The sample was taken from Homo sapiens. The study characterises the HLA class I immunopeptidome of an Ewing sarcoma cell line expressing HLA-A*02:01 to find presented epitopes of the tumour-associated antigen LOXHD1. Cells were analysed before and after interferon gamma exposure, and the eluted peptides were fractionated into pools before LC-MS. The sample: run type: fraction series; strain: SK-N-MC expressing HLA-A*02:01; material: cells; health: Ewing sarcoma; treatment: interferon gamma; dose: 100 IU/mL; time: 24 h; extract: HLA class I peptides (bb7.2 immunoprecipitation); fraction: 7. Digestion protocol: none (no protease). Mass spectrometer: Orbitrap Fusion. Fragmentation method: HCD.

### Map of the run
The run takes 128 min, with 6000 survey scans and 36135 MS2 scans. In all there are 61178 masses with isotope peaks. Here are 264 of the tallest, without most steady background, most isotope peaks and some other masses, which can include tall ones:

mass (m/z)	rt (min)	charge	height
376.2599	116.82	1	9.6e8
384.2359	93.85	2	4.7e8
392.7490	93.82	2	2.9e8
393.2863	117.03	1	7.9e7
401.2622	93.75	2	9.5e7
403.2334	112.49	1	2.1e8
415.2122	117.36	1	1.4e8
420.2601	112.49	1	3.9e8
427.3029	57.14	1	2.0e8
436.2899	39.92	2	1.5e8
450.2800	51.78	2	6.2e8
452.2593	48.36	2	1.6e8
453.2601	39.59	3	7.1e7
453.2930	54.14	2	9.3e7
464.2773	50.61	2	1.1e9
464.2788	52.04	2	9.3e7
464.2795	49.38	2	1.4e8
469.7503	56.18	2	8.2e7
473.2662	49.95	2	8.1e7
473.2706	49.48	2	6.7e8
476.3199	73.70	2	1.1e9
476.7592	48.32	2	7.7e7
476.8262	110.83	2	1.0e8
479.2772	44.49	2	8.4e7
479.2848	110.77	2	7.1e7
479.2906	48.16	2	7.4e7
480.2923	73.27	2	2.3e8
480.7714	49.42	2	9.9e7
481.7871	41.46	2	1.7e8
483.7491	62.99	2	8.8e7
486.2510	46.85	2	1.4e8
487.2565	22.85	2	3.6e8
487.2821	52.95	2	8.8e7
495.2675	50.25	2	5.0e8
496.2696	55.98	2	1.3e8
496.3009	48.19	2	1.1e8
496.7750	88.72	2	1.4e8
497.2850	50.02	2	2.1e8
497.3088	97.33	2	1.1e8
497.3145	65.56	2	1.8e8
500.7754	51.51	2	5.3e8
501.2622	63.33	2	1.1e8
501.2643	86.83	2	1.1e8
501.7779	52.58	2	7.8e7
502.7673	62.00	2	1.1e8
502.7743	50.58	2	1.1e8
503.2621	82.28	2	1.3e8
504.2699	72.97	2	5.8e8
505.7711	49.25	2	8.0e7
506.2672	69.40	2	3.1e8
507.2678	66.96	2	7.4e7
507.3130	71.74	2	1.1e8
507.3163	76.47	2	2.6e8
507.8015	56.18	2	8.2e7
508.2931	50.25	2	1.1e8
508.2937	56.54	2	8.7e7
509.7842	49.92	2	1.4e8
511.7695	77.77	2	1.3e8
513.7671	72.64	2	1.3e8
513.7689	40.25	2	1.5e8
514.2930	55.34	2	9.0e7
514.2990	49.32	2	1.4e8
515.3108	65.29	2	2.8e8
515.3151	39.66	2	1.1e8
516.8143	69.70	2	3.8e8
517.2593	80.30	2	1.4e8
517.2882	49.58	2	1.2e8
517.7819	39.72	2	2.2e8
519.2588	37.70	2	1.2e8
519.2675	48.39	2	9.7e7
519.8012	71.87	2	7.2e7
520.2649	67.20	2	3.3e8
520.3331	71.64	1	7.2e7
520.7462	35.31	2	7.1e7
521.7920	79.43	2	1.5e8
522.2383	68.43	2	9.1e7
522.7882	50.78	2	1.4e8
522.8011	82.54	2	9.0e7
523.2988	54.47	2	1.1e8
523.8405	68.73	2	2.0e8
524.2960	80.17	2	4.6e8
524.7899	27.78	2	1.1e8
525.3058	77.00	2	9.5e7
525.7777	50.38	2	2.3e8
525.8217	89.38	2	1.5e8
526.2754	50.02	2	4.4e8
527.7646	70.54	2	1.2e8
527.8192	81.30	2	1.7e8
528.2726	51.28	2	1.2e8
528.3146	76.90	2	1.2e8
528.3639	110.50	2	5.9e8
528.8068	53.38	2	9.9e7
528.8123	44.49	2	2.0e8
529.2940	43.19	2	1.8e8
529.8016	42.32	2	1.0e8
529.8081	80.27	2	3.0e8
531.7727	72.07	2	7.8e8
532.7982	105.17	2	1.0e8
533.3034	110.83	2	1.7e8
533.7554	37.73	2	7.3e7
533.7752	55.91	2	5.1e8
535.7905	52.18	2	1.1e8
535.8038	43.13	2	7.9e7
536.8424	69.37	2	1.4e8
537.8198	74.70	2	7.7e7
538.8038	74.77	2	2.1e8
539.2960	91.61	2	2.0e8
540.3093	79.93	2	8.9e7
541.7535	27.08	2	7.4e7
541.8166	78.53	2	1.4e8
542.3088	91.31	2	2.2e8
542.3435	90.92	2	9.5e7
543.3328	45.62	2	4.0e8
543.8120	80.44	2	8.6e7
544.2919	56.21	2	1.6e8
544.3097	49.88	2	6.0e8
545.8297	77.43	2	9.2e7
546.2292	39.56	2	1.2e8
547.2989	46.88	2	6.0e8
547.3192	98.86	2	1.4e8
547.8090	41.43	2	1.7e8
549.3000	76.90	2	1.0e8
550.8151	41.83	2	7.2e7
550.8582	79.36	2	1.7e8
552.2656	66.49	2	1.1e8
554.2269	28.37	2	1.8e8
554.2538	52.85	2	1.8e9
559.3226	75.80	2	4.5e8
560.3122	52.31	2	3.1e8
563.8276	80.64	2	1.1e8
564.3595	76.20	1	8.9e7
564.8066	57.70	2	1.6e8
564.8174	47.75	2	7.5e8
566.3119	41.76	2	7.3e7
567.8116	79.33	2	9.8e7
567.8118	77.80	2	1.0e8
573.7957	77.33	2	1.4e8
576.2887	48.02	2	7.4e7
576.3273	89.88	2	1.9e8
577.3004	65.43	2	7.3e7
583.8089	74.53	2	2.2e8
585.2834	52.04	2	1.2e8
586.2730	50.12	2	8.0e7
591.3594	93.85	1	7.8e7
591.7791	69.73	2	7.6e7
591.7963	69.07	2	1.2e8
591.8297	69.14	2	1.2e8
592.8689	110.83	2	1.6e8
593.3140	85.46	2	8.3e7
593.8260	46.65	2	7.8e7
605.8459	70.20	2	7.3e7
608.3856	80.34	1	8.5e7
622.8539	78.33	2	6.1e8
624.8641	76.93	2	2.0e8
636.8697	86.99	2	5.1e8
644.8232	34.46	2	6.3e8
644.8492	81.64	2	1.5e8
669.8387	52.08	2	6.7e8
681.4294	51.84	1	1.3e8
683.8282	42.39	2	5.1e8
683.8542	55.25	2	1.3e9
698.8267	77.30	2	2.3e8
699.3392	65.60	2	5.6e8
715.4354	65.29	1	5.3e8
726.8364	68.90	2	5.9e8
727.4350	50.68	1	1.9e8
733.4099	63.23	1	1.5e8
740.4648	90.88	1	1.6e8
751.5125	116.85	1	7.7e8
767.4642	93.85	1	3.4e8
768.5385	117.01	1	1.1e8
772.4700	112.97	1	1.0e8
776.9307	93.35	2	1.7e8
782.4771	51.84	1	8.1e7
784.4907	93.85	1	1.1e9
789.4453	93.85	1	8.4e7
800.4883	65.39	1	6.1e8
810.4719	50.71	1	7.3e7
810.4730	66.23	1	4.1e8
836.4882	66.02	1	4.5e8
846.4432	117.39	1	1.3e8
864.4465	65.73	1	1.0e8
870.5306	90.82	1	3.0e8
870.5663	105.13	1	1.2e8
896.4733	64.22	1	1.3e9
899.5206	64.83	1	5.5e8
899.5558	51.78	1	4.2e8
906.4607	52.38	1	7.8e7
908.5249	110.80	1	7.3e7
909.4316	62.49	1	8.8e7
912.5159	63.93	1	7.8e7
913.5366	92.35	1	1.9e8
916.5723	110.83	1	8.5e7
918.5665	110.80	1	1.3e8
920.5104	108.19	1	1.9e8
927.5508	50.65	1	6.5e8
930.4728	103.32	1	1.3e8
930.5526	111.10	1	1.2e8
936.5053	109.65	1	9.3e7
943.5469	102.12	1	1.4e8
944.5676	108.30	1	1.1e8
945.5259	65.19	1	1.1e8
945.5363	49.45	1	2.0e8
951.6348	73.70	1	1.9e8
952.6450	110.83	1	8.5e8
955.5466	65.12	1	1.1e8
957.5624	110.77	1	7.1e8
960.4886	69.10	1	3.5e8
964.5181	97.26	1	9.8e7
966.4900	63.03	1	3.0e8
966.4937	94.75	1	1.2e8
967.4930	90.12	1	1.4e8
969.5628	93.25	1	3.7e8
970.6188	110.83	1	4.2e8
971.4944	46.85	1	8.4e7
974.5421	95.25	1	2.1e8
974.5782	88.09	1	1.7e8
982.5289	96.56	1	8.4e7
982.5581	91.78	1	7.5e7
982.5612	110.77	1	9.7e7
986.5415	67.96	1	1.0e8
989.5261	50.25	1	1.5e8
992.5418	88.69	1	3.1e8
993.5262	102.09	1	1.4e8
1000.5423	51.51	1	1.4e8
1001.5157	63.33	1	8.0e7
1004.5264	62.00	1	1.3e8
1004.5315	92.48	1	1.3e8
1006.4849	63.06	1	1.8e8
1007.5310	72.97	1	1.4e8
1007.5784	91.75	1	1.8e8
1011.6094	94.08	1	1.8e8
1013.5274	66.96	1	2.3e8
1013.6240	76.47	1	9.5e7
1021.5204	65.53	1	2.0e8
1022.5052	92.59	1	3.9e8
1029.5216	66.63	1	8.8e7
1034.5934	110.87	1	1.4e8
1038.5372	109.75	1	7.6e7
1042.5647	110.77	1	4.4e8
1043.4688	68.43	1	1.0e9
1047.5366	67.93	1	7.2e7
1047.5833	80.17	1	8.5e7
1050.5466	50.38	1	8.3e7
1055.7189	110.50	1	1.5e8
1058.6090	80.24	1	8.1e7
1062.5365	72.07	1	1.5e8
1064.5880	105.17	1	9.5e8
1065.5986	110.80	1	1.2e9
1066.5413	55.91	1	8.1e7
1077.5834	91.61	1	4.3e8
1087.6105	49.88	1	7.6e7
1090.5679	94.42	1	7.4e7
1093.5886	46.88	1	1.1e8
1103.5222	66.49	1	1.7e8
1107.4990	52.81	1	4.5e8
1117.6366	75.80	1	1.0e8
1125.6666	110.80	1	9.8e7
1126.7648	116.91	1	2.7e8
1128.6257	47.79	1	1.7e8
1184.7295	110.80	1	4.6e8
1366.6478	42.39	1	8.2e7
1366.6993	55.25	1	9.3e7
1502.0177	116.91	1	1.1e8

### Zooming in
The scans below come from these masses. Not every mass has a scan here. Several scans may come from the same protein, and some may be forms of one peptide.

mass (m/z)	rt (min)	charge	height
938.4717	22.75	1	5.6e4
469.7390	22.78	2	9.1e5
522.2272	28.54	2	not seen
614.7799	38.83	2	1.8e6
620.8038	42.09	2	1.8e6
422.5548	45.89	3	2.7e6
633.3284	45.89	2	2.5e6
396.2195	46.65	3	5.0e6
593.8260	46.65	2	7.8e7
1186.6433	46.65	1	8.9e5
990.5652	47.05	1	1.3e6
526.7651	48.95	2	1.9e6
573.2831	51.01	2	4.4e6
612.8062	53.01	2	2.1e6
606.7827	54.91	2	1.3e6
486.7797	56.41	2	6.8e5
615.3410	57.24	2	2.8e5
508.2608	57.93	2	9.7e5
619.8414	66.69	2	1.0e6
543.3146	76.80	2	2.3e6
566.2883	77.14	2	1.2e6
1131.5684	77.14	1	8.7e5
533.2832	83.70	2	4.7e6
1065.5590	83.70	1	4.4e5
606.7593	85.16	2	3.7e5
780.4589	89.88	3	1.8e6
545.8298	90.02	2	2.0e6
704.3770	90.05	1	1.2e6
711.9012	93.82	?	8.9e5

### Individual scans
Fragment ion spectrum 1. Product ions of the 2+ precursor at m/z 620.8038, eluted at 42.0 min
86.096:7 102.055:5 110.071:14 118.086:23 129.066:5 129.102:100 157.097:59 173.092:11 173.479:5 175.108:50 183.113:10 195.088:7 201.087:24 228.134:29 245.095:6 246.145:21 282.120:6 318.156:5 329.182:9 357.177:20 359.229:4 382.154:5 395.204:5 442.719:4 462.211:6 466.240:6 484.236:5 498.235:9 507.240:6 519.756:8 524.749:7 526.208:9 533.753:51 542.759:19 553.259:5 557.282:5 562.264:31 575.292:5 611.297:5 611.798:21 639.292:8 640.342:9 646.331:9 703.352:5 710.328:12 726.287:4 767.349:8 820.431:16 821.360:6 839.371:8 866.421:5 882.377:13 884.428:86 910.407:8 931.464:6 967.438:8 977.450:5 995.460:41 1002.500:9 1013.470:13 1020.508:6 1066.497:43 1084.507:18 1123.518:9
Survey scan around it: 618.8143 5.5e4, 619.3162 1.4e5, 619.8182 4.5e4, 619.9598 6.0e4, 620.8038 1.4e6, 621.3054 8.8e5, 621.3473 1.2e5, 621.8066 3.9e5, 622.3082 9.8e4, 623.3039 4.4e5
Matches:
  GVAEPM[Oxidation]HGSLAGV [0.99]
Explained peaks: 129.102 is a_2, 884.428 is y_9, 157.097 is b_2, 533.753 is b_11++, 175.108 is y_2, 1066.497 is b_11, 995.460 is b_10, 562.264 is b_12++, 228.134 is b_3, 201.087 is internal AE, 118.086 is y_1, 246.145 is y_3, 611.798 is p-H2O++, 357.177 is b_4, 542.759 is y_11++, 1084.507 is y_11, 820.431 is y_9-CH4SO, 110.071 is Imm-H, 1013.470 is y_10, 882.377 is b_9, 173.092 is internal AE-CO, 1002.500 is b_11-CH4SO, 1123.518 is b_12, 329.182 is a_4, 498.235 is b_10++, 640.342 is y_7, 526.208 is internal PM[Oxidation]HGS, 639.292 is internal PM[Oxidation]HGSL, 86.096 is Imm-L/I, 195.088 is internal HG, 524.749 is b_11-H2O++, 931.464 is b_10-CH4SO, 245.095 is internal PM[Oxidation], 1020.508 is y_11-CH4SO, 282.120 is internal HGS, 507.240 is y_10++, 977.450 is b_10-H2O, 129.066 is internal AG, 866.421 is y_9-H2O, 102.055 is Imm-E, 395.204 is internal HGSL, 382.154 is internal PM[Oxidation]H, 553.259 is b_12-H2O++, 442.719 is y_9++, 359.229 is y_4

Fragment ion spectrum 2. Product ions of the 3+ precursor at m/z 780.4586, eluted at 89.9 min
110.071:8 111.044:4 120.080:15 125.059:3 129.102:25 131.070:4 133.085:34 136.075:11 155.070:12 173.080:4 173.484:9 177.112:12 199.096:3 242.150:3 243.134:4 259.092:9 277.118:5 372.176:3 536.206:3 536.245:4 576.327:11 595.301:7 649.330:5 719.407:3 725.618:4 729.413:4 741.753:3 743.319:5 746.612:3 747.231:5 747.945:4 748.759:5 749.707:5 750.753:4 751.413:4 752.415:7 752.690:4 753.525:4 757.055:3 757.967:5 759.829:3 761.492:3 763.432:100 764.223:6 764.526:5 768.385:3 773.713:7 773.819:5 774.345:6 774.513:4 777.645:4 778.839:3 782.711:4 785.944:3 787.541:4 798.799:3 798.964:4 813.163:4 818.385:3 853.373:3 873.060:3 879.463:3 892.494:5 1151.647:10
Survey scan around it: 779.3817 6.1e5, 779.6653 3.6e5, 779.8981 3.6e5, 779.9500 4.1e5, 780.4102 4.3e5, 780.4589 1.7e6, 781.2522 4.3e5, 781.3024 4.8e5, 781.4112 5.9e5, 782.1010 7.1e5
Matches: no reliable match

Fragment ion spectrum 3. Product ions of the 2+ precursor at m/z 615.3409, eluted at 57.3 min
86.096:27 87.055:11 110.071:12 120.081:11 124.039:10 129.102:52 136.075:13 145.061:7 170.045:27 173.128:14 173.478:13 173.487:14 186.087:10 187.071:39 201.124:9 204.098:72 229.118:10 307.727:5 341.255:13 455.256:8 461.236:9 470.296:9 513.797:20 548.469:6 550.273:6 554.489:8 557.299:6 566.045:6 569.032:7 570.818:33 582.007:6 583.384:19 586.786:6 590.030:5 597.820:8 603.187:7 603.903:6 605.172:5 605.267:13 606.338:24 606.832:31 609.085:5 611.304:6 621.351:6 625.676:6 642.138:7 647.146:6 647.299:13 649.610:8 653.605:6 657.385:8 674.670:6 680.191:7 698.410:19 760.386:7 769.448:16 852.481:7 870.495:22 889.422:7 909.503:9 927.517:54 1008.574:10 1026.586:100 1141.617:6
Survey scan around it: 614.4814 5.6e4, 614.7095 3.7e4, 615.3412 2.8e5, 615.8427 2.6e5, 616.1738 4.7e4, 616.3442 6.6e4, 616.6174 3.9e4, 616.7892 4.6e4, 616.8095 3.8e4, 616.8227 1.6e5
Matches:
  KLVELDATGVNA [0.99]
Explained peaks: 1026.586 is b_10, 204.098 is y_2, 927.517 is b_9, 187.071 is y_2-NH3, 570.818 is b_11++, 606.832 is p-NH3++, 86.096 is Imm-L/I, 606.338 is p-H2O++, 870.495 is b_8, 513.797 is b_10++, 583.384 is b_5, 698.410 is b_6, 769.448 is b_7, 647.299 is y_7, 341.255 is b_3, 87.055 is Imm-N, 229.118 is internal VE, 186.087 is y_2-H2O, 1008.574 is b_10-H2O, 470.296 is b_4, 909.503 is b_9-H2O, 201.124 is internal VE-CO, 461.236 is y_5, 455.256 is b_9-H2O++, 760.386 is y_8, 889.422 is y_9, 852.481 is b_8-H2O

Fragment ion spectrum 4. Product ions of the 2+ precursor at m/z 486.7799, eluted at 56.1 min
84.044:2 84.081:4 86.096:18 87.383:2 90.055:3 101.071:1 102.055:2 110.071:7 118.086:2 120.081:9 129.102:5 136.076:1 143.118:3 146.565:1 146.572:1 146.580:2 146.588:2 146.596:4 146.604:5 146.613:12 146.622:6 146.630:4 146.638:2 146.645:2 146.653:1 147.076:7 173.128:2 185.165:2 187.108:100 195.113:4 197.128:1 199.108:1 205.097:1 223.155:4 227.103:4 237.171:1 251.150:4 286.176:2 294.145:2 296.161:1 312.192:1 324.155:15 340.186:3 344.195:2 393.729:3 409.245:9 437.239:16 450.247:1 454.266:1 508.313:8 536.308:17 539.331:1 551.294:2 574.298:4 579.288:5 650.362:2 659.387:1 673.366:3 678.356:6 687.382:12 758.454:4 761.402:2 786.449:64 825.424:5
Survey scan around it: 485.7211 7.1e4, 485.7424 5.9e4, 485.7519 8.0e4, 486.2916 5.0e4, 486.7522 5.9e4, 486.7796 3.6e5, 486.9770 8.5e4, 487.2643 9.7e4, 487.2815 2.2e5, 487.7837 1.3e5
Matches:
  HLPPEIVPA [0.85]
Explained peaks: 187.108 is y_2, 786.449 is b_7, 86.096 is Imm-L/I, 536.308 is internal PPEIV, 437.239 is internal LPPE, 324.155 is internal PPE, 687.382 is b_6, 110.071 is Imm-H, 251.150 is b_2, 574.298 is b_5, 227.103 is internal PE, 223.155 is a_2, 195.113 is internal PP, 758.454 is a_7, 393.729 is b_7++, 90.055 is y_1, 340.186 is internal PEI, 102.055 is Imm-E, 286.176 is y_3, 84.044 is Imm-E-H2O, 344.195 is b_6++, 659.387 is a_6, 199.108 is internal PE-CO, 197.128 is internal VP

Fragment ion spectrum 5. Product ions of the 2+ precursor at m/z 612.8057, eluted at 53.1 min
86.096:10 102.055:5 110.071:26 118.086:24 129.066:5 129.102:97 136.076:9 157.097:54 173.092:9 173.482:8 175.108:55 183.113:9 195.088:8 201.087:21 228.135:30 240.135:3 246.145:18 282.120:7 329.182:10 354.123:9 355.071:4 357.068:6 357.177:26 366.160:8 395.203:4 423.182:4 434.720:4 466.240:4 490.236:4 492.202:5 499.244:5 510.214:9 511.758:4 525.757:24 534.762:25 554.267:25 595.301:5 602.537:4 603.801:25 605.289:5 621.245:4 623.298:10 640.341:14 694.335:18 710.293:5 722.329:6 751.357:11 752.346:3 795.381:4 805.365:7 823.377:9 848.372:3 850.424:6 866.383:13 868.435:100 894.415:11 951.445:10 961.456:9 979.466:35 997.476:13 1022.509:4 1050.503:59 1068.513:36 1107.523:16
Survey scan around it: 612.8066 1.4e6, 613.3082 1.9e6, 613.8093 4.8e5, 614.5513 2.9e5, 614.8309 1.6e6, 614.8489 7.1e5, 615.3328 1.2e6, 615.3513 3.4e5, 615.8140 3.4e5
Compared with scan 1, this peptide measures about 16.00 Da lighter. The peaks in common include that scan's b_2, b_3, b_4, y_1, y_2, y_3 and y_7. Shifted by that mass, divided by the ion's charge: that scan's b_9 to 866.383, b_10 to 979.466, b_10++ to 490.236, b_11 to 1050.503, b_11++ to 525.757.
Matches:
  GVAEPMHGSLAGV [0.99]
Explained peaks: 868.435 is y_9, 129.102 is a_2, 1050.503 is b_11, 175.108 is y_2, 157.097 is b_2, 1068.513 is y_11, 979.466 is b_10, 228.135 is b_3, 110.071 is Imm-H, 357.177 is b_4, 554.267 is b_12++, 534.762 is y_11++, 603.801 is p-H2O++, 118.086 is y_1, 525.757 is b_11++, 201.087 is internal AE, 246.145 is y_3, 694.335 is a_7, 1107.523 is b_12, 640.341 is y_7, 866.383 is b_9, 997.476 is y_10, 623.298 is internal PMHGSL, 329.182 is a_4, 86.096 is Imm-L/I, 961.456 is b_10-H2O, 510.214 is internal PMHGS, 173.092 is internal AE-CO, 195.088 is internal HG, 366.160 is internal PMH, 282.120 is internal HGS, 850.424 is y_9-H2O, 722.329 is b_7, 499.244 is y_10++, 102.055 is Imm-E, 129.066 is internal AG, 423.182 is internal PMHG, 434.720 is y_9++, 490.236 is b_10++, 395.203 is internal HGSL, 1022.509 is a_11, 848.372 is b_9-H2O

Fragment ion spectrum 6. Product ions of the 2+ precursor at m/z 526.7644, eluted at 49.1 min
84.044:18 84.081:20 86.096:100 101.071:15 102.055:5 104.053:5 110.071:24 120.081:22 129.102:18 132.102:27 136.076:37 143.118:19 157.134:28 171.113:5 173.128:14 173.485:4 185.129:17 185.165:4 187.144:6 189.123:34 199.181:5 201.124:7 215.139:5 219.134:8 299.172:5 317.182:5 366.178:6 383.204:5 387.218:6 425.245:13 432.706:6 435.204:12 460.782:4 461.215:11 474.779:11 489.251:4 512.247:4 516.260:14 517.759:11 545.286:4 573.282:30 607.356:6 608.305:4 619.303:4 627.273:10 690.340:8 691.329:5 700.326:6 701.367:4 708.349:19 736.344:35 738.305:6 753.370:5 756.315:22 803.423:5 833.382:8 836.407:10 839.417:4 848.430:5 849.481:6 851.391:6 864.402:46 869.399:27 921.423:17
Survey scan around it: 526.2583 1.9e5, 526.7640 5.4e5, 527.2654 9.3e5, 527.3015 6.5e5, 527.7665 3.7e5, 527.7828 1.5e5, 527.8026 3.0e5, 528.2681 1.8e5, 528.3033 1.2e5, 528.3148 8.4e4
Matches:
  RMVEGYQGL [0.99]
Explained peaks: 86.096 is Imm-L/I, 864.402 is b_7, 136.076 is Imm-Y, 736.344 is b_6, 189.123 is y_2, 573.282 is b_5, 132.102 is y_1, 708.349 is a_6, 84.044 is Imm-E-H2O, 921.423 is b_8, 101.071 is Imm-Q, 516.260 is b_4, 517.759 is p-H2O++, 461.215 is b_8++, 836.407 is a_7, 432.706 is b_7++, 387.218 is b_3, 317.182 is y_3, 102.055 is Imm-E, 171.113 is y_2-H2O, 104.053 is Imm-M, 299.172 is y_3-H2O, 545.286 is a_5
Looks chimeric with: ALIEDEHNL [z=2] - 185.129 is b_2, 383.204 is y_3, 512.247 is y_4, 627.273 is y_5, 756.315 is y_6, 869.399 is y_7

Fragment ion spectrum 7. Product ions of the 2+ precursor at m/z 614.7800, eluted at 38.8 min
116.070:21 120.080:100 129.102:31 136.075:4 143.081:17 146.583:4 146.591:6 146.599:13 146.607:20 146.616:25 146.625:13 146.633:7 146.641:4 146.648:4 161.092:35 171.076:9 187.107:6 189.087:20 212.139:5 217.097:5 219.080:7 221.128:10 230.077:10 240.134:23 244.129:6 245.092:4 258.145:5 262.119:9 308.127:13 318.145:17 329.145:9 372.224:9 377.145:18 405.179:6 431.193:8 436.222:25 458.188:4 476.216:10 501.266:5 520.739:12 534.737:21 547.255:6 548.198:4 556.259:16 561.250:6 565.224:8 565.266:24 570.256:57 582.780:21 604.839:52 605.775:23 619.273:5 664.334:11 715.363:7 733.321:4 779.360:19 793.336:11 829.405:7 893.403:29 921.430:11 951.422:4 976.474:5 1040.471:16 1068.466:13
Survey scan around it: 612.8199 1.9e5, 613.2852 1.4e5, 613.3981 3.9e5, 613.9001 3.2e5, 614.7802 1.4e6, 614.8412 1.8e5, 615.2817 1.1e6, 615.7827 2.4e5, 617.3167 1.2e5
Matches:
  STFNDVEKM[Oxidation]AA [0.99]
Explained peaks: 120.080 is Imm-F, 570.256 is b_10++, 161.092 is y_2, 893.403 is y_8, 436.222 is y_4, 565.266 is y_5, 240.134 is internal EK-H2O, 605.775 is p-H2O++, 582.780 is p-CH4SO++, 534.737 is b_9++, 189.087 is b_2, 779.360 is y_7, 377.145 is internal FND, 143.081 is y_2-H2O, 318.145 is b_3-H2O, 1040.471 is y_9, 308.127 is y_3, 1068.466 is b_9, 520.739 is y_9++, 921.430 is b_8, 793.336 is b_7, 664.334 is y_6, 230.077 is internal ND, 476.216 is internal FNDV, 262.119 is internal FN, 329.145 is internal NDV, 171.076 is b_2-H2O, 372.224 is y_4-CH4SO, 565.224 is b_5, 219.080 is internal M[Oxidation]A, 715.363 is y_7-CH4SO, 829.405 is y_8-CH4SO, 547.255 is y_5-H2O, 244.129 is y_3-CH4SO, 405.179 is internal EKM[Oxidation], 561.250 is b_10-H2O++, 501.266 is y_5-CH4SO, 976.474 is y_9-CH4SO, 258.145 is internal EK, 458.188 is internal NDVE, 548.198 is b_5-NH3

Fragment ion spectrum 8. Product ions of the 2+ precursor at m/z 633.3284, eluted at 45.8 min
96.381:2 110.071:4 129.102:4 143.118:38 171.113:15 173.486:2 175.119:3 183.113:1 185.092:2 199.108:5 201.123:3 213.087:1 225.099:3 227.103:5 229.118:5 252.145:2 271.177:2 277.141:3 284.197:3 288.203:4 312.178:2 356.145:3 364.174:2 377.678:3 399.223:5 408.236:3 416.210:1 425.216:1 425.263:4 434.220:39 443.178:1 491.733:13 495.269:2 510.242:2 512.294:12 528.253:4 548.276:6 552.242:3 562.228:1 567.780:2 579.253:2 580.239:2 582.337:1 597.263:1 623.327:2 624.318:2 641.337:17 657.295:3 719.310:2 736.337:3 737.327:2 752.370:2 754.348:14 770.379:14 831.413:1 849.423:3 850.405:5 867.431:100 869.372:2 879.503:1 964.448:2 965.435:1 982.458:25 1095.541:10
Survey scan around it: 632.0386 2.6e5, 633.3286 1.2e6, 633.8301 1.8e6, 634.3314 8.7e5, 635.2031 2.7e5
Matches:
  GIIDPEESHRL [0.99]
Explained peaks: 867.431 is y_7, 434.220 is y_7++, 143.118 is a_2, 982.458 is y_8, 641.337 is y_5, 171.113 is b_2, 770.379 is y_6, 491.733 is y_8++, 512.294 is y_4, 1095.541 is y_9, 548.276 is y_9++, 850.405 is y_7-NH3, 199.108 is internal PE-CO, 399.223 is b_4, 227.103 is internal PE, 229.118 is internal ID, 110.071 is Imm-H, 288.203 is y_2, 425.263 is y_3, 284.197 is b_3, 201.123 is internal ID-CO, 225.099 is internal SH, 736.337 is internal PEESHR, 356.145 is internal PEE, 408.236 is y_3-NH3, 849.423 is y_7-H2O, 624.318 is p-H2O++, 580.239 is internal PEESH, 271.177 is y_2-NH3, 185.092 is internal DP-CO, 752.370 is y_6-H2O, 623.327 is y_5-H2O, 964.448 is y_8-H2O, 567.780 is b_10++, 510.242 is internal ESHR, 495.269 is y_4-NH3, 213.087 is internal DP, 443.178 is internal PEES, 965.435 is y_8-NH3, 425.216 is y_7-H2O++

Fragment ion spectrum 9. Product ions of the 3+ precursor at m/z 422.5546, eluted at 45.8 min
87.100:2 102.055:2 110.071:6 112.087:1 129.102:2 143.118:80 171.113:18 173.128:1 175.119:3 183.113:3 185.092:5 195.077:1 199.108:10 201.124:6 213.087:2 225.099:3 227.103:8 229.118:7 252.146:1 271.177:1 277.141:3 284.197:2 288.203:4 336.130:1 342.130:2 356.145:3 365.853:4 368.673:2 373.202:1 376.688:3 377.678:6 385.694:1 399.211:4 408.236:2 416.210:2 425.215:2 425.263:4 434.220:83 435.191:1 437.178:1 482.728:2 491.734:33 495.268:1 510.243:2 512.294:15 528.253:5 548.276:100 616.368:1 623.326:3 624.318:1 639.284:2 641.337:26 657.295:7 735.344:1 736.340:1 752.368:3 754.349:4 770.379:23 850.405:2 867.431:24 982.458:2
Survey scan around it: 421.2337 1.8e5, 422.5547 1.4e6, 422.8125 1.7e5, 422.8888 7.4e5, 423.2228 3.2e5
The same neutral mass as scan 8, in a different charge state and at about the same time. Recurring here: that scan's y_4, y_5, y_6, y_7, y_7++, y_8, y_8++ and y_9++.
Matches:
  GIIDPEESHRL [0.99]
Explained peaks: 548.276 is y_9++, 434.220 is y_7++, 143.118 is a_2, 491.734 is y_8++, 641.337 is y_5, 867.431 is y_7, 770.379 is y_6, 171.113 is b_2, 512.294 is y_4, 199.108 is internal PE-CO, 227.103 is internal PE, 229.118 is internal ID, 201.124 is internal ID-CO, 110.071 is Imm-H, 185.092 is internal DP-CO, 365.853 is y_9+++, 425.263 is y_3, 288.203 is y_2, 225.099 is internal SH, 752.368 is y_6-H2O, 623.326 is y_5-H2O, 356.145 is internal PEE, 376.688 is y_6-H2O++, 482.728 is y_8-H2O++, 213.087 is internal DP, 102.055 is Imm-E, 982.458 is y_8, 425.215 is y_7-H2O++, 408.236 is y_3-NH3, 284.197 is b_3, 510.243 is internal ESHR, 342.130 is internal DPE, 850.405 is y_7-NH3, 271.177 is y_2-NH3, 495.268 is y_4-NH3, 736.340 is internal PEESHR, 385.694 is y_6++, 112.087 is Imm-R-NH3

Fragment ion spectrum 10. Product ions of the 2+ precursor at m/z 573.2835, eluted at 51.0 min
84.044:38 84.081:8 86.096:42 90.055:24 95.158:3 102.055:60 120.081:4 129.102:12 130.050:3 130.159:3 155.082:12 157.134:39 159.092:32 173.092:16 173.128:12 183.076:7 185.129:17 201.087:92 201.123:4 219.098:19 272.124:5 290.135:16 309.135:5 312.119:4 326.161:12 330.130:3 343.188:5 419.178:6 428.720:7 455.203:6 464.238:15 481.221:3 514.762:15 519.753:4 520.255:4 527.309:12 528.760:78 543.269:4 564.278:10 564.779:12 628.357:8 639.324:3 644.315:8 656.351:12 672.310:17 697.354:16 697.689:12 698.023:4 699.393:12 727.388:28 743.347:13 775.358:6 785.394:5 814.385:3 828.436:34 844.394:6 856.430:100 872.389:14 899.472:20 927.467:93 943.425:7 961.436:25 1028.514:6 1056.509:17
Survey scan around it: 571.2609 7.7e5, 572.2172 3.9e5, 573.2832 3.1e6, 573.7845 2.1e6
Matches:
  ALWREAEAEA [0.99]
Explained peaks: 856.430 is b_7, 927.467 is b_8, 201.087 is y_2-H2O, 528.760 is b_9++, 102.055 is Imm-E, 86.096 is Imm-L/I, 157.134 is a_2, 84.044 is Imm-E-H2O, 828.436 is a_7, 159.092 is Imm-W, 727.388 is b_6, 961.436 is y_8, 90.055 is y_1, 899.472 is a_8, 219.098 is y_2, 1056.509 is b_9, 185.129 is b_2, 290.135 is y_3, 464.238 is b_8++, 656.351 is b_5, 527.309 is b_4, 564.779 is p-H2O++ iso1, 699.393 is a_6, 564.278 is p-H2O++, 628.357 is a_5, 943.425 is y_8-H2O, 428.720 is b_7++, 419.178 is y_4, 1028.514 is a_9, 775.358 is y_7, 272.124 is y_3-H2O, 343.188 is internal WR, 543.269 is internal WREA, 520.255 is b_9-H2O++ iso1, 312.119 is internal EAE-H2O, 519.753 is b_9-H2O++, 330.130 is internal EAE, 639.324 is b_5-NH3, 481.221 is y_8++

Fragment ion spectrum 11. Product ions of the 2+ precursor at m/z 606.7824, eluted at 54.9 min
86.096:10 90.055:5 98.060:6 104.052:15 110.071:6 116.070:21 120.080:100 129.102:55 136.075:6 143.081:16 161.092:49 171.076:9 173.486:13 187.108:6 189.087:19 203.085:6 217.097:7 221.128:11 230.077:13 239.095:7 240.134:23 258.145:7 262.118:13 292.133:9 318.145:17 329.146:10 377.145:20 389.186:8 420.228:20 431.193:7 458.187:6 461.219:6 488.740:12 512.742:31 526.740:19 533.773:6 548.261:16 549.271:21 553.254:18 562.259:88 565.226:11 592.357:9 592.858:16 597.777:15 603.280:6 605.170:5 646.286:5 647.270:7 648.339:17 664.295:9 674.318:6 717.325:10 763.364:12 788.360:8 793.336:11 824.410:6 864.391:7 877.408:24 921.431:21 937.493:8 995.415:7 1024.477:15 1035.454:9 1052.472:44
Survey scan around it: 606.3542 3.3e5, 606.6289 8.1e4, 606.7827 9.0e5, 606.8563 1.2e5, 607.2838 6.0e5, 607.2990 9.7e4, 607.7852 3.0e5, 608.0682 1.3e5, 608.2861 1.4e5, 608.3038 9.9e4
Against scan 7, this peptide measures about 16.00 Da lighter. The peaks in common include scan 7's b_2, b_5, b_7, b_8 and y_2. Shifted by that mass, divided by the ion's charge: scan 7's b_9 to 1052.472, b_9++ to 526.740, b_10++ to 562.259, y_3 to 292.133, y_4 to 420.228.
Matches:
  STFNDVEKMAA [0.99]
Explained peaks: 120.080 is Imm-F, 562.259 is b_10++, 161.092 is y_2, 1052.472 is b_9, 512.742 is y_9++, 877.408 is y_8, 240.134 is internal EK-H2O, 549.271 is y_5, 921.431 is b_8, 377.145 is internal FND, 420.228 is y_4, 189.087 is b_2, 526.740 is b_9++, 553.254 is b_10-H2O++, 648.339 is y_6, 318.145 is b_3-H2O, 143.081 is y_2-H2O, 104.052 is Imm-M, 1024.477 is y_9, 597.777 is p-H2O++, 230.077 is internal ND, 262.118 is internal FN, 763.364 is y_7, 793.336 is b_7, 565.226 is b_5, 329.146 is internal NDV, 171.076 is b_2-H2O, 664.295 is b_6, 1035.454 is b_9-NH3, 292.133 is y_3, 389.186 is internal EKM, 258.145 is internal EK, 647.270 is b_6-NH3, 461.219 is b_8++, 458.187 is internal NDVE, 203.085 is internal MA, 646.286 is b_6-H2O, 90.055 is y_1

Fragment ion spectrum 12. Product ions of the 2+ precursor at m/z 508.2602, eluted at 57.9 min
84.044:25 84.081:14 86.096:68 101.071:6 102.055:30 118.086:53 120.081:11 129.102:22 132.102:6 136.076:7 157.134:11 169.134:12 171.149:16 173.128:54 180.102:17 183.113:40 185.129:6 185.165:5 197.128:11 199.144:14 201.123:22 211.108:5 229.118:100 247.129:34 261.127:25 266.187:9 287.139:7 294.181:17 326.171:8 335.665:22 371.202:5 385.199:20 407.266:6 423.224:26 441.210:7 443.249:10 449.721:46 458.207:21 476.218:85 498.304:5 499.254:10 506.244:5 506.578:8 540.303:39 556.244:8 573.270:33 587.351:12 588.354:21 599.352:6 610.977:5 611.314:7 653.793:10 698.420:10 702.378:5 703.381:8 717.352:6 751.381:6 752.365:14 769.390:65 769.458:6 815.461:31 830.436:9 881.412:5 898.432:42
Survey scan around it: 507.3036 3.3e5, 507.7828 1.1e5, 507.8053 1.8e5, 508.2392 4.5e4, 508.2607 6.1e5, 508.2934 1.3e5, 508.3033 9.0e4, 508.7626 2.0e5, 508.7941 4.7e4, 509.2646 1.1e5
Matches:
  IM[Oxidation]TNPPVEV [0.99]
Explained peaks: 229.118 is y_2-H2O, 476.218 is b_4, 86.096 is Imm-L/I, 769.390 is b_7, 118.086 is y_1, 898.432 is b_8, 540.303 is y_5, 247.129 is y_2, 573.270 is b_5, 102.055 is Imm-E, 423.224 is internal PPVE, 261.127 is b_2, 84.044 is Imm-E-H2O, 458.207 is b_4-H2O, 294.181 is internal PPV, 752.365 is b_7-NH3, 197.128 is b_2-CH4SO, 443.249 is y_4, 499.254 is p-H2O++, 326.171 is internal PVE, 556.244 is b_5-NH3, 751.381 is b_7-H2O, 881.412 is b_8-NH3

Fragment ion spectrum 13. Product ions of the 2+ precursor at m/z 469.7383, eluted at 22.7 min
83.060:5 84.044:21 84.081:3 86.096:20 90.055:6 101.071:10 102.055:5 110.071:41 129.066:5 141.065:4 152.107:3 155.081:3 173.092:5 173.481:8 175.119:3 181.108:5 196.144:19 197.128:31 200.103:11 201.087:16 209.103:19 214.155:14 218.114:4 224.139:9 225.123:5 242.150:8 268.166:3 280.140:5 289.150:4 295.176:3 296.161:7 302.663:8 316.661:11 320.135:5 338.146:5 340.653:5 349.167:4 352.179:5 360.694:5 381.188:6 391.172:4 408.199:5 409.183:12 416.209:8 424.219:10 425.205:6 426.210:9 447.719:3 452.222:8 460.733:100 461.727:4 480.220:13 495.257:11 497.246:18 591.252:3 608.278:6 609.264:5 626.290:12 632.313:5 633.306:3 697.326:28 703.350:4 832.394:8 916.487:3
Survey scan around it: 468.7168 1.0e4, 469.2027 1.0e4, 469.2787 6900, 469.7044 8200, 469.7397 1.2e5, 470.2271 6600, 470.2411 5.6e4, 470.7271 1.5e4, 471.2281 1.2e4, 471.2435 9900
Matches:
  QLAEAHAQA [0.99]
Explained peaks: 460.733 is p-H2O++, 110.071 is Imm-H, 697.326 is y_7, 84.044 is Imm-E-H2O, 86.096 is Imm-L/I, 209.103 is internal AH, 497.246 is y_5, 201.087 is y_2-NH3, 214.155 is a_2, 480.220 is y_5-NH3, 626.290 is y_6, 409.183 is y_4-NH3, 316.661 is b_6-H2O++, 200.103 is y_2-H2O, 495.257 is b_5-H2O, 101.071 is a_1, 424.219 is b_4-H2O, 224.139 is b_2-H2O, 426.210 is y_4, 416.209 is b_8-H2O++, 832.394 is b_8-NH3, 242.150 is b_2, 296.161 is b_3-NH3, 608.278 is y_6-H2O, 90.055 is y_1, 425.205 is b_4-NH3, 338.146 is internal EAH, 609.264 is y_6-NH3, 408.199 is y_4-H2O, 632.313 is b_6-H2O, 340.653 is y_7-NH3++, 280.140 is internal AHA, 320.135 is internal EAH-H2O, 181.108 is internal AH-CO, 225.123 is b_2-NH3, 352.179 is b_7-H2O++, 102.055 is Imm-E, 349.167 is y_7++, 289.150 is y_3, 218.114 is y_2, 703.350 is b_7-H2O, 295.176 is b_3-H2O

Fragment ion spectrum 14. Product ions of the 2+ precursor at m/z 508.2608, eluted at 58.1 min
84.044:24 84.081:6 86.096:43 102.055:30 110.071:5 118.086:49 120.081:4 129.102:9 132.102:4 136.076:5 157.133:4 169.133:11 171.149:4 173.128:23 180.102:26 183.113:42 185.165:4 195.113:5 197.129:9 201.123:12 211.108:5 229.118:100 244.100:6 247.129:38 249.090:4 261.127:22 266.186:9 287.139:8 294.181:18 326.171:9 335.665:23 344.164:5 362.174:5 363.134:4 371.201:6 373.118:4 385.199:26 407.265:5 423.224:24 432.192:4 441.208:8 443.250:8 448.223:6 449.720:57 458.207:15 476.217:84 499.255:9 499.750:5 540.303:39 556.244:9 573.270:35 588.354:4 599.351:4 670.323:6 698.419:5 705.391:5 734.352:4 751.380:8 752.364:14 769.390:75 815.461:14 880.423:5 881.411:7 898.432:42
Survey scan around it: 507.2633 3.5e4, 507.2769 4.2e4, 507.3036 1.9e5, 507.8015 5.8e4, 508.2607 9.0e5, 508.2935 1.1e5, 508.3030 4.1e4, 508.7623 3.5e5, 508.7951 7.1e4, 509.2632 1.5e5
Same precursor as scan 12 and at about the same time. Shared peaks include scan 12's b_4, b_5, b_7, b_8, y_1, y_2, y_4 and y_5.
Matches:
  IM[Oxidation]TNPPVEV [0.99]
Explained peaks: 229.118 is y_2-H2O, 476.217 is b_4, 769.390 is b_7, 118.086 is y_1, 86.096 is Imm-L/I, 898.432 is b_8, 540.303 is y_5, 247.129 is y_2, 573.270 is b_5, 102.055 is Imm-E, 423.224 is internal PPVE, 84.044 is Imm-E-H2O, 261.127 is b_2, 294.181 is internal PPV, 458.207 is b_4-H2O, 752.364 is b_7-NH3, 499.255 is p-H2O++, 326.171 is internal PVE, 197.129 is b_2-CH4SO, 556.244 is b_5-NH3, 751.380 is b_7-H2O, 443.250 is y_4, 881.411 is b_8-NH3, 448.223 is a_4, 670.323 is b_6, 705.391 is b_7-CH4SO, 499.750 is p-NH3++, 344.164 is b_3-H2O, 880.423 is b_8-H2O, 195.113 is internal PP, 362.174 is b_3, 249.090 is internal M[Oxidation]T, 363.134 is internal M[Oxidation]TN

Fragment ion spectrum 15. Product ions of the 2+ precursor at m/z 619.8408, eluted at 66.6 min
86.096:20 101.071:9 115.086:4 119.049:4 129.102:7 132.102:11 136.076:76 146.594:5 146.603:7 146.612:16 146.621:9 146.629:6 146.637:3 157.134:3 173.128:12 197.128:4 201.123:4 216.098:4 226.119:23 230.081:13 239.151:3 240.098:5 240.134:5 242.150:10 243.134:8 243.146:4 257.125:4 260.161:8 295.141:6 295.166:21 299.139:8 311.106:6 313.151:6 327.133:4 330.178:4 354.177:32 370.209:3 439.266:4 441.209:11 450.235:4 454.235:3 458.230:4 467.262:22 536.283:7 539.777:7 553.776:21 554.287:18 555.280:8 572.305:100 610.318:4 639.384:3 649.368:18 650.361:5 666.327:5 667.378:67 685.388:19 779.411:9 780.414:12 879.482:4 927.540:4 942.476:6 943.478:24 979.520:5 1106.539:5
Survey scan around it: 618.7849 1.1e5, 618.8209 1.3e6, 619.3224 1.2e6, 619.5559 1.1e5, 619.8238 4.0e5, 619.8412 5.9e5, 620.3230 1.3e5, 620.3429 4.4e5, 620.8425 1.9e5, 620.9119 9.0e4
Matches:
  SLPQQLPSQQL [0.99]
Explained peaks: 572.305 is y_5, 667.378 is b_6, 354.177 is internal PQQ, 226.119 is internal PQ, 467.262 is internal LPQQ, 86.096 is Imm-L/I, 685.388 is y_6, 649.368 is b_6-H2O, 173.128 is a_2, 441.209 is internal PSQQ, 132.102 is y_1, 242.150 is y_2-H2O, 101.071 is Imm-Q, 243.134 is y_2-NH3, 555.280 is y_5-NH3, 260.161 is y_2, 536.283 is b_5-H2O, 313.151 is internal PSQ, 295.141 is internal PSQ-H2O, 979.520 is b_9, 201.123 is b_2, 216.098 is internal SQ, 458.230 is y_4-NH3, 257.125 is internal QQ, 370.209 is y_3-H2O, 639.384 is a_6

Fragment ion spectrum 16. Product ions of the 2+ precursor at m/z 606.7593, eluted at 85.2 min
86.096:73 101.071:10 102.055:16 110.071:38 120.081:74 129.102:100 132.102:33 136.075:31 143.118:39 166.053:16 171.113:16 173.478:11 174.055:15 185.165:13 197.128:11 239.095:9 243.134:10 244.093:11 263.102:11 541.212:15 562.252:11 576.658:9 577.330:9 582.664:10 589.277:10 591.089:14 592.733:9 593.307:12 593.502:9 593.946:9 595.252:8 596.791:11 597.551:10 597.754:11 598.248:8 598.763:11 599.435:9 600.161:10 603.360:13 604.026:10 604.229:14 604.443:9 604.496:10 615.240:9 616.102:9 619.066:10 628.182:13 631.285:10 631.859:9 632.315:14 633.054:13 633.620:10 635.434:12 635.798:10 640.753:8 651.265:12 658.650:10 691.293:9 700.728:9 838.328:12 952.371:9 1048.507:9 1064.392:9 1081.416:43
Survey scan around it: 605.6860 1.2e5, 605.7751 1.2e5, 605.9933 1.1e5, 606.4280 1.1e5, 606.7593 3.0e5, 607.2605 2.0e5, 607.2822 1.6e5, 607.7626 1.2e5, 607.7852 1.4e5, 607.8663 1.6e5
Matches:
  GLFDEEM[Oxidation]NEI [0.99]
Explained peaks: 120.081 is Imm-F, 86.096 is Imm-L/I, 1081.416 is b_9, 143.118 is a_2, 132.102 is y_1, 171.113 is b_2, 102.055 is Imm-E, 838.328 is b_7, 651.265 is y_5, 562.252 is b_5, 597.754 is p-H2O++, 243.134 is y_2-H2O, 691.293 is b_6, 1064.392 is b_9-NH3, 952.371 is b_8, 598.248 is p-NH3++

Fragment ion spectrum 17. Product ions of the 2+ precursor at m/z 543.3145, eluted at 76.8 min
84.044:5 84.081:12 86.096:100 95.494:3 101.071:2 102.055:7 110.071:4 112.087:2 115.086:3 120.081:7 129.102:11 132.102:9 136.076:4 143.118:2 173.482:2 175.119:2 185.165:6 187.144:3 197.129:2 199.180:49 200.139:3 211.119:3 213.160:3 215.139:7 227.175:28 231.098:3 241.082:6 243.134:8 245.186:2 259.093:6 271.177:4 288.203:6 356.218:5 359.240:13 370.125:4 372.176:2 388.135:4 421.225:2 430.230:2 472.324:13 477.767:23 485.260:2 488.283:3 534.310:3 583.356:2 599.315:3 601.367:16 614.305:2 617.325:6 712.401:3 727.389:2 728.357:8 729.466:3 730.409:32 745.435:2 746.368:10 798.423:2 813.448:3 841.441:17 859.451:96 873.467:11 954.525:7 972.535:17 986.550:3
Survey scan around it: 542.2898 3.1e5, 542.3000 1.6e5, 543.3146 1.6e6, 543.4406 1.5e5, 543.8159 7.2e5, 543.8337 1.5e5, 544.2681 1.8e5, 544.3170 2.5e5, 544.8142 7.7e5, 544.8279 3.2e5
Matches:
  LLEEELARL [0.99]
Explained peaks: 86.096 is Imm-L/I, 859.451 is y_7, 199.180 is a_2, 730.409 is y_6, 227.175 is b_2, 477.767 is b_8++, 972.535 is y_8, 841.441 is y_7-H2O, 601.367 is y_5, 472.324 is y_4, 359.240 is y_3, 132.102 is y_1, 243.134 is internal LE, 954.525 is b_8, 102.055 is Imm-E, 215.139 is internal LE-CO, 259.093 is internal EE, 241.082 is internal EE-H2O, 288.203 is y_2, 84.044 is Imm-E-H2O, 356.218 is b_3, 388.135 is internal EEE, 370.125 is internal EEE-H2O, 271.177 is y_2-NH3, 534.310 is p-H2O++, 231.098 is internal EE-CO, 712.401 is y_6-H2O, 372.176 is internal LEE, 430.230 is y_7++, 798.423 is b_7, 727.389 is b_6, 614.305 is b_5, 112.087 is Imm-R-NH3, 421.225 is y_7-H2O++, 485.260 is b_4, 583.356 is y_5-H2O

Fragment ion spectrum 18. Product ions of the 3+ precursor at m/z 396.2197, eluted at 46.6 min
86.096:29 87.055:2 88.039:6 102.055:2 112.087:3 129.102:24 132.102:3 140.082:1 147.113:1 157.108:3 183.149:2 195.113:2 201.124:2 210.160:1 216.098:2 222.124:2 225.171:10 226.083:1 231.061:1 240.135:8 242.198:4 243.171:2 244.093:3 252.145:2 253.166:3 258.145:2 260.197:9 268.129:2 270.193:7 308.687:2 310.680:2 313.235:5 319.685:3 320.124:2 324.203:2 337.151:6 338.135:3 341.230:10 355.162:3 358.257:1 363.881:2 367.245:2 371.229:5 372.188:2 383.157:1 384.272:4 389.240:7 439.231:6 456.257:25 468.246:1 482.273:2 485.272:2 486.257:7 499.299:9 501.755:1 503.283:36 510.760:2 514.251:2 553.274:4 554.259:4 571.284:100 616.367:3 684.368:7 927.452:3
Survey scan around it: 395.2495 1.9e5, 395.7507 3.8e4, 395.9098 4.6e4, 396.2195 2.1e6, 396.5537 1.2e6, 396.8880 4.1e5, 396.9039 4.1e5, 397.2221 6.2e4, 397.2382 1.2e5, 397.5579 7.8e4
Matches:
  RLADDLNEKI [0.99]
Explained peaks: 571.284 is b_5, 503.283 is y_4, 86.096 is Imm-L/I, 456.257 is b_4, 341.230 is b_3, 260.197 is y_2, 240.135 is internal EK-H2O, 270.193 is b_2, 684.368 is b_6, 389.240 is y_3, 486.257 is y_4-NH3, 88.039 is Imm-D, 439.231 is b_4-NH3, 371.229 is y_3-H2O, 313.235 is a_3, 553.274 is b_5-H2O, 554.259 is b_5-NH3, 242.198 is a_2, 244.093 is internal NE, 253.166 is b_2-NH3, 112.087 is Imm-R-NH3, 132.102 is y_1, 616.367 is y_5, 927.452 is b_8, 87.055 is Imm-N, 216.098 is internal NE-CO, 243.171 is y_2-NH3, 308.687 is y_5++, 258.145 is internal EK, 485.272 is y_4-H2O, 252.145 is y_4++, 372.188 is internal NEK, 324.203 is b_3-NH3, 102.055 is Imm-E, 231.061 is internal DD, 226.083 is internal NE-H2O

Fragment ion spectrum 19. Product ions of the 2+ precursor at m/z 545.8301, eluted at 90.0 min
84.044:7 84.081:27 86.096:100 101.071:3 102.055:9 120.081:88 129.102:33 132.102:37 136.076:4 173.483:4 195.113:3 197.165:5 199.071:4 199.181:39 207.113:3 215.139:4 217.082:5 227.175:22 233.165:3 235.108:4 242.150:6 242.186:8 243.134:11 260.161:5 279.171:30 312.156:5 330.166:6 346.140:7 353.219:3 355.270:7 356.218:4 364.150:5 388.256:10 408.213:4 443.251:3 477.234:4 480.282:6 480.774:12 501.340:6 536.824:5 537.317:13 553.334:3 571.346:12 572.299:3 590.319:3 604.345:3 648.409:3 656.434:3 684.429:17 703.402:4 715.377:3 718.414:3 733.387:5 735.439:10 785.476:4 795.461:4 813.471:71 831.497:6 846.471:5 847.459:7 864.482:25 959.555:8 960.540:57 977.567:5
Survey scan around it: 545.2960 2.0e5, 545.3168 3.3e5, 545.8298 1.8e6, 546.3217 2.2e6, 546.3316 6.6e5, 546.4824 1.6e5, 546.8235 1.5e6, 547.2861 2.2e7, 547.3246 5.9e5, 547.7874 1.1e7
Matches:
  LLESFLKQL [0.99]
Explained peaks: 86.096 is Imm-L/I, 120.081 is Imm-F, 960.540 is y_8-NH3, 199.181 is a_2, 132.102 is y_1, 84.081 is Imm-K-NH3, 864.482 is y_7, 227.175 is b_2, 537.317 is p-NH3++, 480.774 is y_8-NH3++, 243.134 is y_2-NH3, 735.439 is y_6, 388.256 is y_3, 102.055 is Imm-E, 959.555 is b_8, 847.459 is y_7-NH3, 346.140 is internal ESF-H2O, 84.044 is Imm-E-H2O, 242.150 is y_2-H2O, 480.282 is b_8++, 330.166 is internal LES, 831.497 is b_7, 501.340 is y_4, 364.150 is internal ESF, 260.161 is y_2, 536.824 is p-H2O++, 217.082 is internal ES, 977.567 is y_8, 846.471 is y_7-H2O, 312.156 is internal LES-H2O, 356.218 is b_3, 235.108 is internal SF, 199.071 is internal ES-H2O, 477.234 is internal LESF, 703.402 is b_6, 443.251 is b_4, 590.319 is b_5, 101.071 is Imm-Q, 718.414 is y_6-NH3, 207.113 is internal SF-CO, 648.409 is y_5
Looks chimeric with: KLLSEIEFL [z=2] - 242.186 is b_2, 279.171 is y_2, 355.270 is b_3, 408.213 is y_3, 571.346 is b_5, 684.429 is b_6, 813.471 is b_7

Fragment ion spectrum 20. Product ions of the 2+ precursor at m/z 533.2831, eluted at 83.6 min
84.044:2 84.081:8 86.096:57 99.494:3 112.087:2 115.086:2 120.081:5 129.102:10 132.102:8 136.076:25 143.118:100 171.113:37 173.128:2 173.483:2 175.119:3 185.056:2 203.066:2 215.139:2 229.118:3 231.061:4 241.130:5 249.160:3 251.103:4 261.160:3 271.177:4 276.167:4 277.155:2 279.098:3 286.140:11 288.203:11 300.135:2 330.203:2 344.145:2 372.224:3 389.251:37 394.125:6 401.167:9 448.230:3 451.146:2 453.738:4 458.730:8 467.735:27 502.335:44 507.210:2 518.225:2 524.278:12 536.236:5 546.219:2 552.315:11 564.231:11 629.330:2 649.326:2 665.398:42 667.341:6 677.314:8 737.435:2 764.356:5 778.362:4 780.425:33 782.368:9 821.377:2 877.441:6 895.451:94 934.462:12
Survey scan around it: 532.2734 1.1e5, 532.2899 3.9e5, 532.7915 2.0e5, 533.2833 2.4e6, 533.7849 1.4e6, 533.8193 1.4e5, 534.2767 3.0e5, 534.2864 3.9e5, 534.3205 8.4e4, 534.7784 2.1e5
Matches:
  GLDDYLTRL [0.99]
Explained peaks: 143.118 is a_2, 895.451 is y_7, 86.096 is Imm-L/I, 502.335 is y_4, 665.398 is y_5, 171.113 is b_2, 389.251 is y_3, 780.425 is y_6, 467.735 is b_8++, 136.076 is Imm-Y, 524.278 is p-H2O++, 934.462 is b_8, 286.140 is b_3, 564.231 is b_5, 288.203 is y_2, 401.167 is b_4, 132.102 is y_1, 458.730 is b_8-H2O++, 677.314 is b_6, 877.441 is y_7-H2O, 394.125 is internal DDY, 536.236 is a_5, 271.177 is y_2-NH3, 251.103 is internal DY-CO, 778.362 is b_7, 231.061 is internal DD, 249.160 is internal YL-CO, 448.230 is y_7++, 279.098 is internal DY, 372.224 is y_3-NH3, 229.118 is internal LD, 277.155 is internal YL, 112.087 is Imm-R-NH3, 546.219 is b_5-H2O, 215.139 is internal LT, 203.066 is internal DD-CO, 507.210 is internal LDDY, 344.145 is internal LDD

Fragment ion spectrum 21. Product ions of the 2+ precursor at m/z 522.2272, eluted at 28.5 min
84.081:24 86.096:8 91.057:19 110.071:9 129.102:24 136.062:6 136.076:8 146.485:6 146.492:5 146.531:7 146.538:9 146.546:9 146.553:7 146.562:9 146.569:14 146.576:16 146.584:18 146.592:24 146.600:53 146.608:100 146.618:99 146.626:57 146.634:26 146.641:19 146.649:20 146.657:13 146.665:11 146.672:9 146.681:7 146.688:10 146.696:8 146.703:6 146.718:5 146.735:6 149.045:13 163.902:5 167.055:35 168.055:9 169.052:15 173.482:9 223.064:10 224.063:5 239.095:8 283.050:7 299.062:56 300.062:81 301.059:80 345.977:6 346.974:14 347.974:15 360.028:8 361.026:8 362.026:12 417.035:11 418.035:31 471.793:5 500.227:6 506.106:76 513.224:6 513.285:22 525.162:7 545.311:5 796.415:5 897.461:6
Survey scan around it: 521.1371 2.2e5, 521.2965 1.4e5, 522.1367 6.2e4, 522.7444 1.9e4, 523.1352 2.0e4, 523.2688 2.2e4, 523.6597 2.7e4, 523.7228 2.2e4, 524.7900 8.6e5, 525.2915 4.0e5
Matches: unknown

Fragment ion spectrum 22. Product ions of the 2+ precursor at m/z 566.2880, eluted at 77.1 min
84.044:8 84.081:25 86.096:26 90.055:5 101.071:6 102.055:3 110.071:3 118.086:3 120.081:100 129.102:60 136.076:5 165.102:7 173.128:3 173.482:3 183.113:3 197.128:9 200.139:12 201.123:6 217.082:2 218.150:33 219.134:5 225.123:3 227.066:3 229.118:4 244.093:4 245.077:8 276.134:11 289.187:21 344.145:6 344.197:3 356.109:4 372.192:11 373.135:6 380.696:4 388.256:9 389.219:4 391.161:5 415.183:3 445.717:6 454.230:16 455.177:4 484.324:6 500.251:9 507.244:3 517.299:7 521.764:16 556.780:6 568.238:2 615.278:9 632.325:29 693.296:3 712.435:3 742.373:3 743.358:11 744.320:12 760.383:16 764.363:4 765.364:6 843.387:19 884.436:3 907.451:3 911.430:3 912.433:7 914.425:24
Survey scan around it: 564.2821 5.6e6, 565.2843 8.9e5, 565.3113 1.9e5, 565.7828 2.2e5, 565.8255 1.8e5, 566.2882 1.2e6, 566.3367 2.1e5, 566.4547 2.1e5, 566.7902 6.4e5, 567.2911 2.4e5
Matches:
  [Gln->pyro-Glu]-QLFQDEVAKA [0.99]
Explained peaks: 120.081 is Imm-F, 218.150 is y_2, 632.325 is y_6, 86.096 is Imm-L/I, 84.081 is Imm-K-NH3, 914.425 is b_8, 289.187 is y_3, 843.387 is b_7, 454.230 is y_8++, 521.764 is b_9++, 760.383 is y_7, 200.139 is y_2-H2O, 744.320 is b_6, 743.358 is y_7-NH3, 276.134 is internal FQ, 372.192 is b_3, 500.251 is b_4, 615.278 is b_5, 388.256 is y_4, 197.128 is a_2, 84.044 is a_1, 245.077 is internal DE, 517.299 is y_5, 201.123 is y_2-NH3, 445.717 is y_8-NH3++, 373.135 is internal QDE, 101.071 is Imm-Q, 344.145 is internal DEV, 391.161 is internal FQD, 90.055 is y_1, 244.093 is internal QD, 380.696 is y_7++, 389.219 is internal LFQ, 229.118 is internal EV, 344.197 is a_3, 907.451 is y_8, 102.055 is Imm-E, 227.066 is internal DE-H2O, 415.183 is internal DEVA, 225.123 is b_2, 742.373 is y_7-H2O, 217.082 is internal DE-CO

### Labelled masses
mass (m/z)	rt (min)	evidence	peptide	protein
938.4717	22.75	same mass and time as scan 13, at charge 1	QLAEAHAQA	PLEC
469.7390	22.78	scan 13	QLAEAHAQA	PLEC
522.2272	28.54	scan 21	unlabelled	-
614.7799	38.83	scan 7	STFNDVEKM[Oxidation]AA	ADNP
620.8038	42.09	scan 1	GVAEPM[Oxidation]HGSLAGV	ADNP
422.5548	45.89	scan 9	GIIDPEESHRL	PLEC
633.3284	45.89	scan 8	GIIDPEESHRL	PLEC
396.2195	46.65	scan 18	RLADDLNEKI	MRTFB (or a close relative)
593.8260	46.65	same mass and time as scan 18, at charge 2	RLADDLNEKI	MRTFB (or a close relative)
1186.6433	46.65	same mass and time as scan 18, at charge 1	RLADDLNEKI	MRTFB (or a close relative)
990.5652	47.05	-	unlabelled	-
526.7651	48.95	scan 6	RMVEGYQGL	PLEC
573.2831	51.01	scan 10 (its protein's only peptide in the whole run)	ALWREAEAEA	SIRT1 (rests on one peptide)
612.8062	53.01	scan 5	GVAEPMHGSLAGV	ADNP
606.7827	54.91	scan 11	STFNDVEKMAA	ADNP
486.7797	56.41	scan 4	HLPPEIVPA	PLEC (or a close relative)
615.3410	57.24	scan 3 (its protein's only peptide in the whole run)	KLVELDATGVNA	ZYG11B (rests on one peptide)
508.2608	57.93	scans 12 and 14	IM[Oxidation]TNPPVEV	CEP120
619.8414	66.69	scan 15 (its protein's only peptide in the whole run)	SLPQQLPSQQL	LARP1 (rests on one peptide)
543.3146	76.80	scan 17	LLEEELARL	PLEC
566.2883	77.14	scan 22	[Gln->pyro-Glu]-QLFQDEVAKA	PLEC
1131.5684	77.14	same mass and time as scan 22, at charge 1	[Gln->pyro-Glu]-QLFQDEVAKA	PLEC
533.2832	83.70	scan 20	GLDDYLTRL	CEP120
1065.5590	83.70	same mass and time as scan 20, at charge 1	GLDDYLTRL	CEP120
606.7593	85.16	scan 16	GLFDEEM[Oxidation]NEI	PLEC
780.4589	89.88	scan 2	unlabelled	-
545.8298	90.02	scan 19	LLESFLKQL	SNX19
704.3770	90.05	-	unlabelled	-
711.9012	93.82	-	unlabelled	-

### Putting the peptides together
- Scans 1, 5, 7 and 11: 2 peptides of Activity-dependent neuroprotector homeobox protein (ADNP, Q9H2P0). These scans cover residues 519-529 and 1083-1095 of its 1102 residues.
- Scans 4, 6, 8, 9, 13, 16, 17 and 22: 7 peptides of Plectin (PLEC, Q15149). These scans cover residues 87-95, 307-315, 1511-1519, 1868-1876, 2655-2664, 4188-4198 and 4207-4216 of its 4684 residues. 1 of the peptides could also come from a close relative.
- Scans 12, 14 and 20: 2 peptides of Centrosomal protein of 120 kDa (CEP120, Q8N960). These scans cover residues 489-497 and 940-948 of its 986 residues.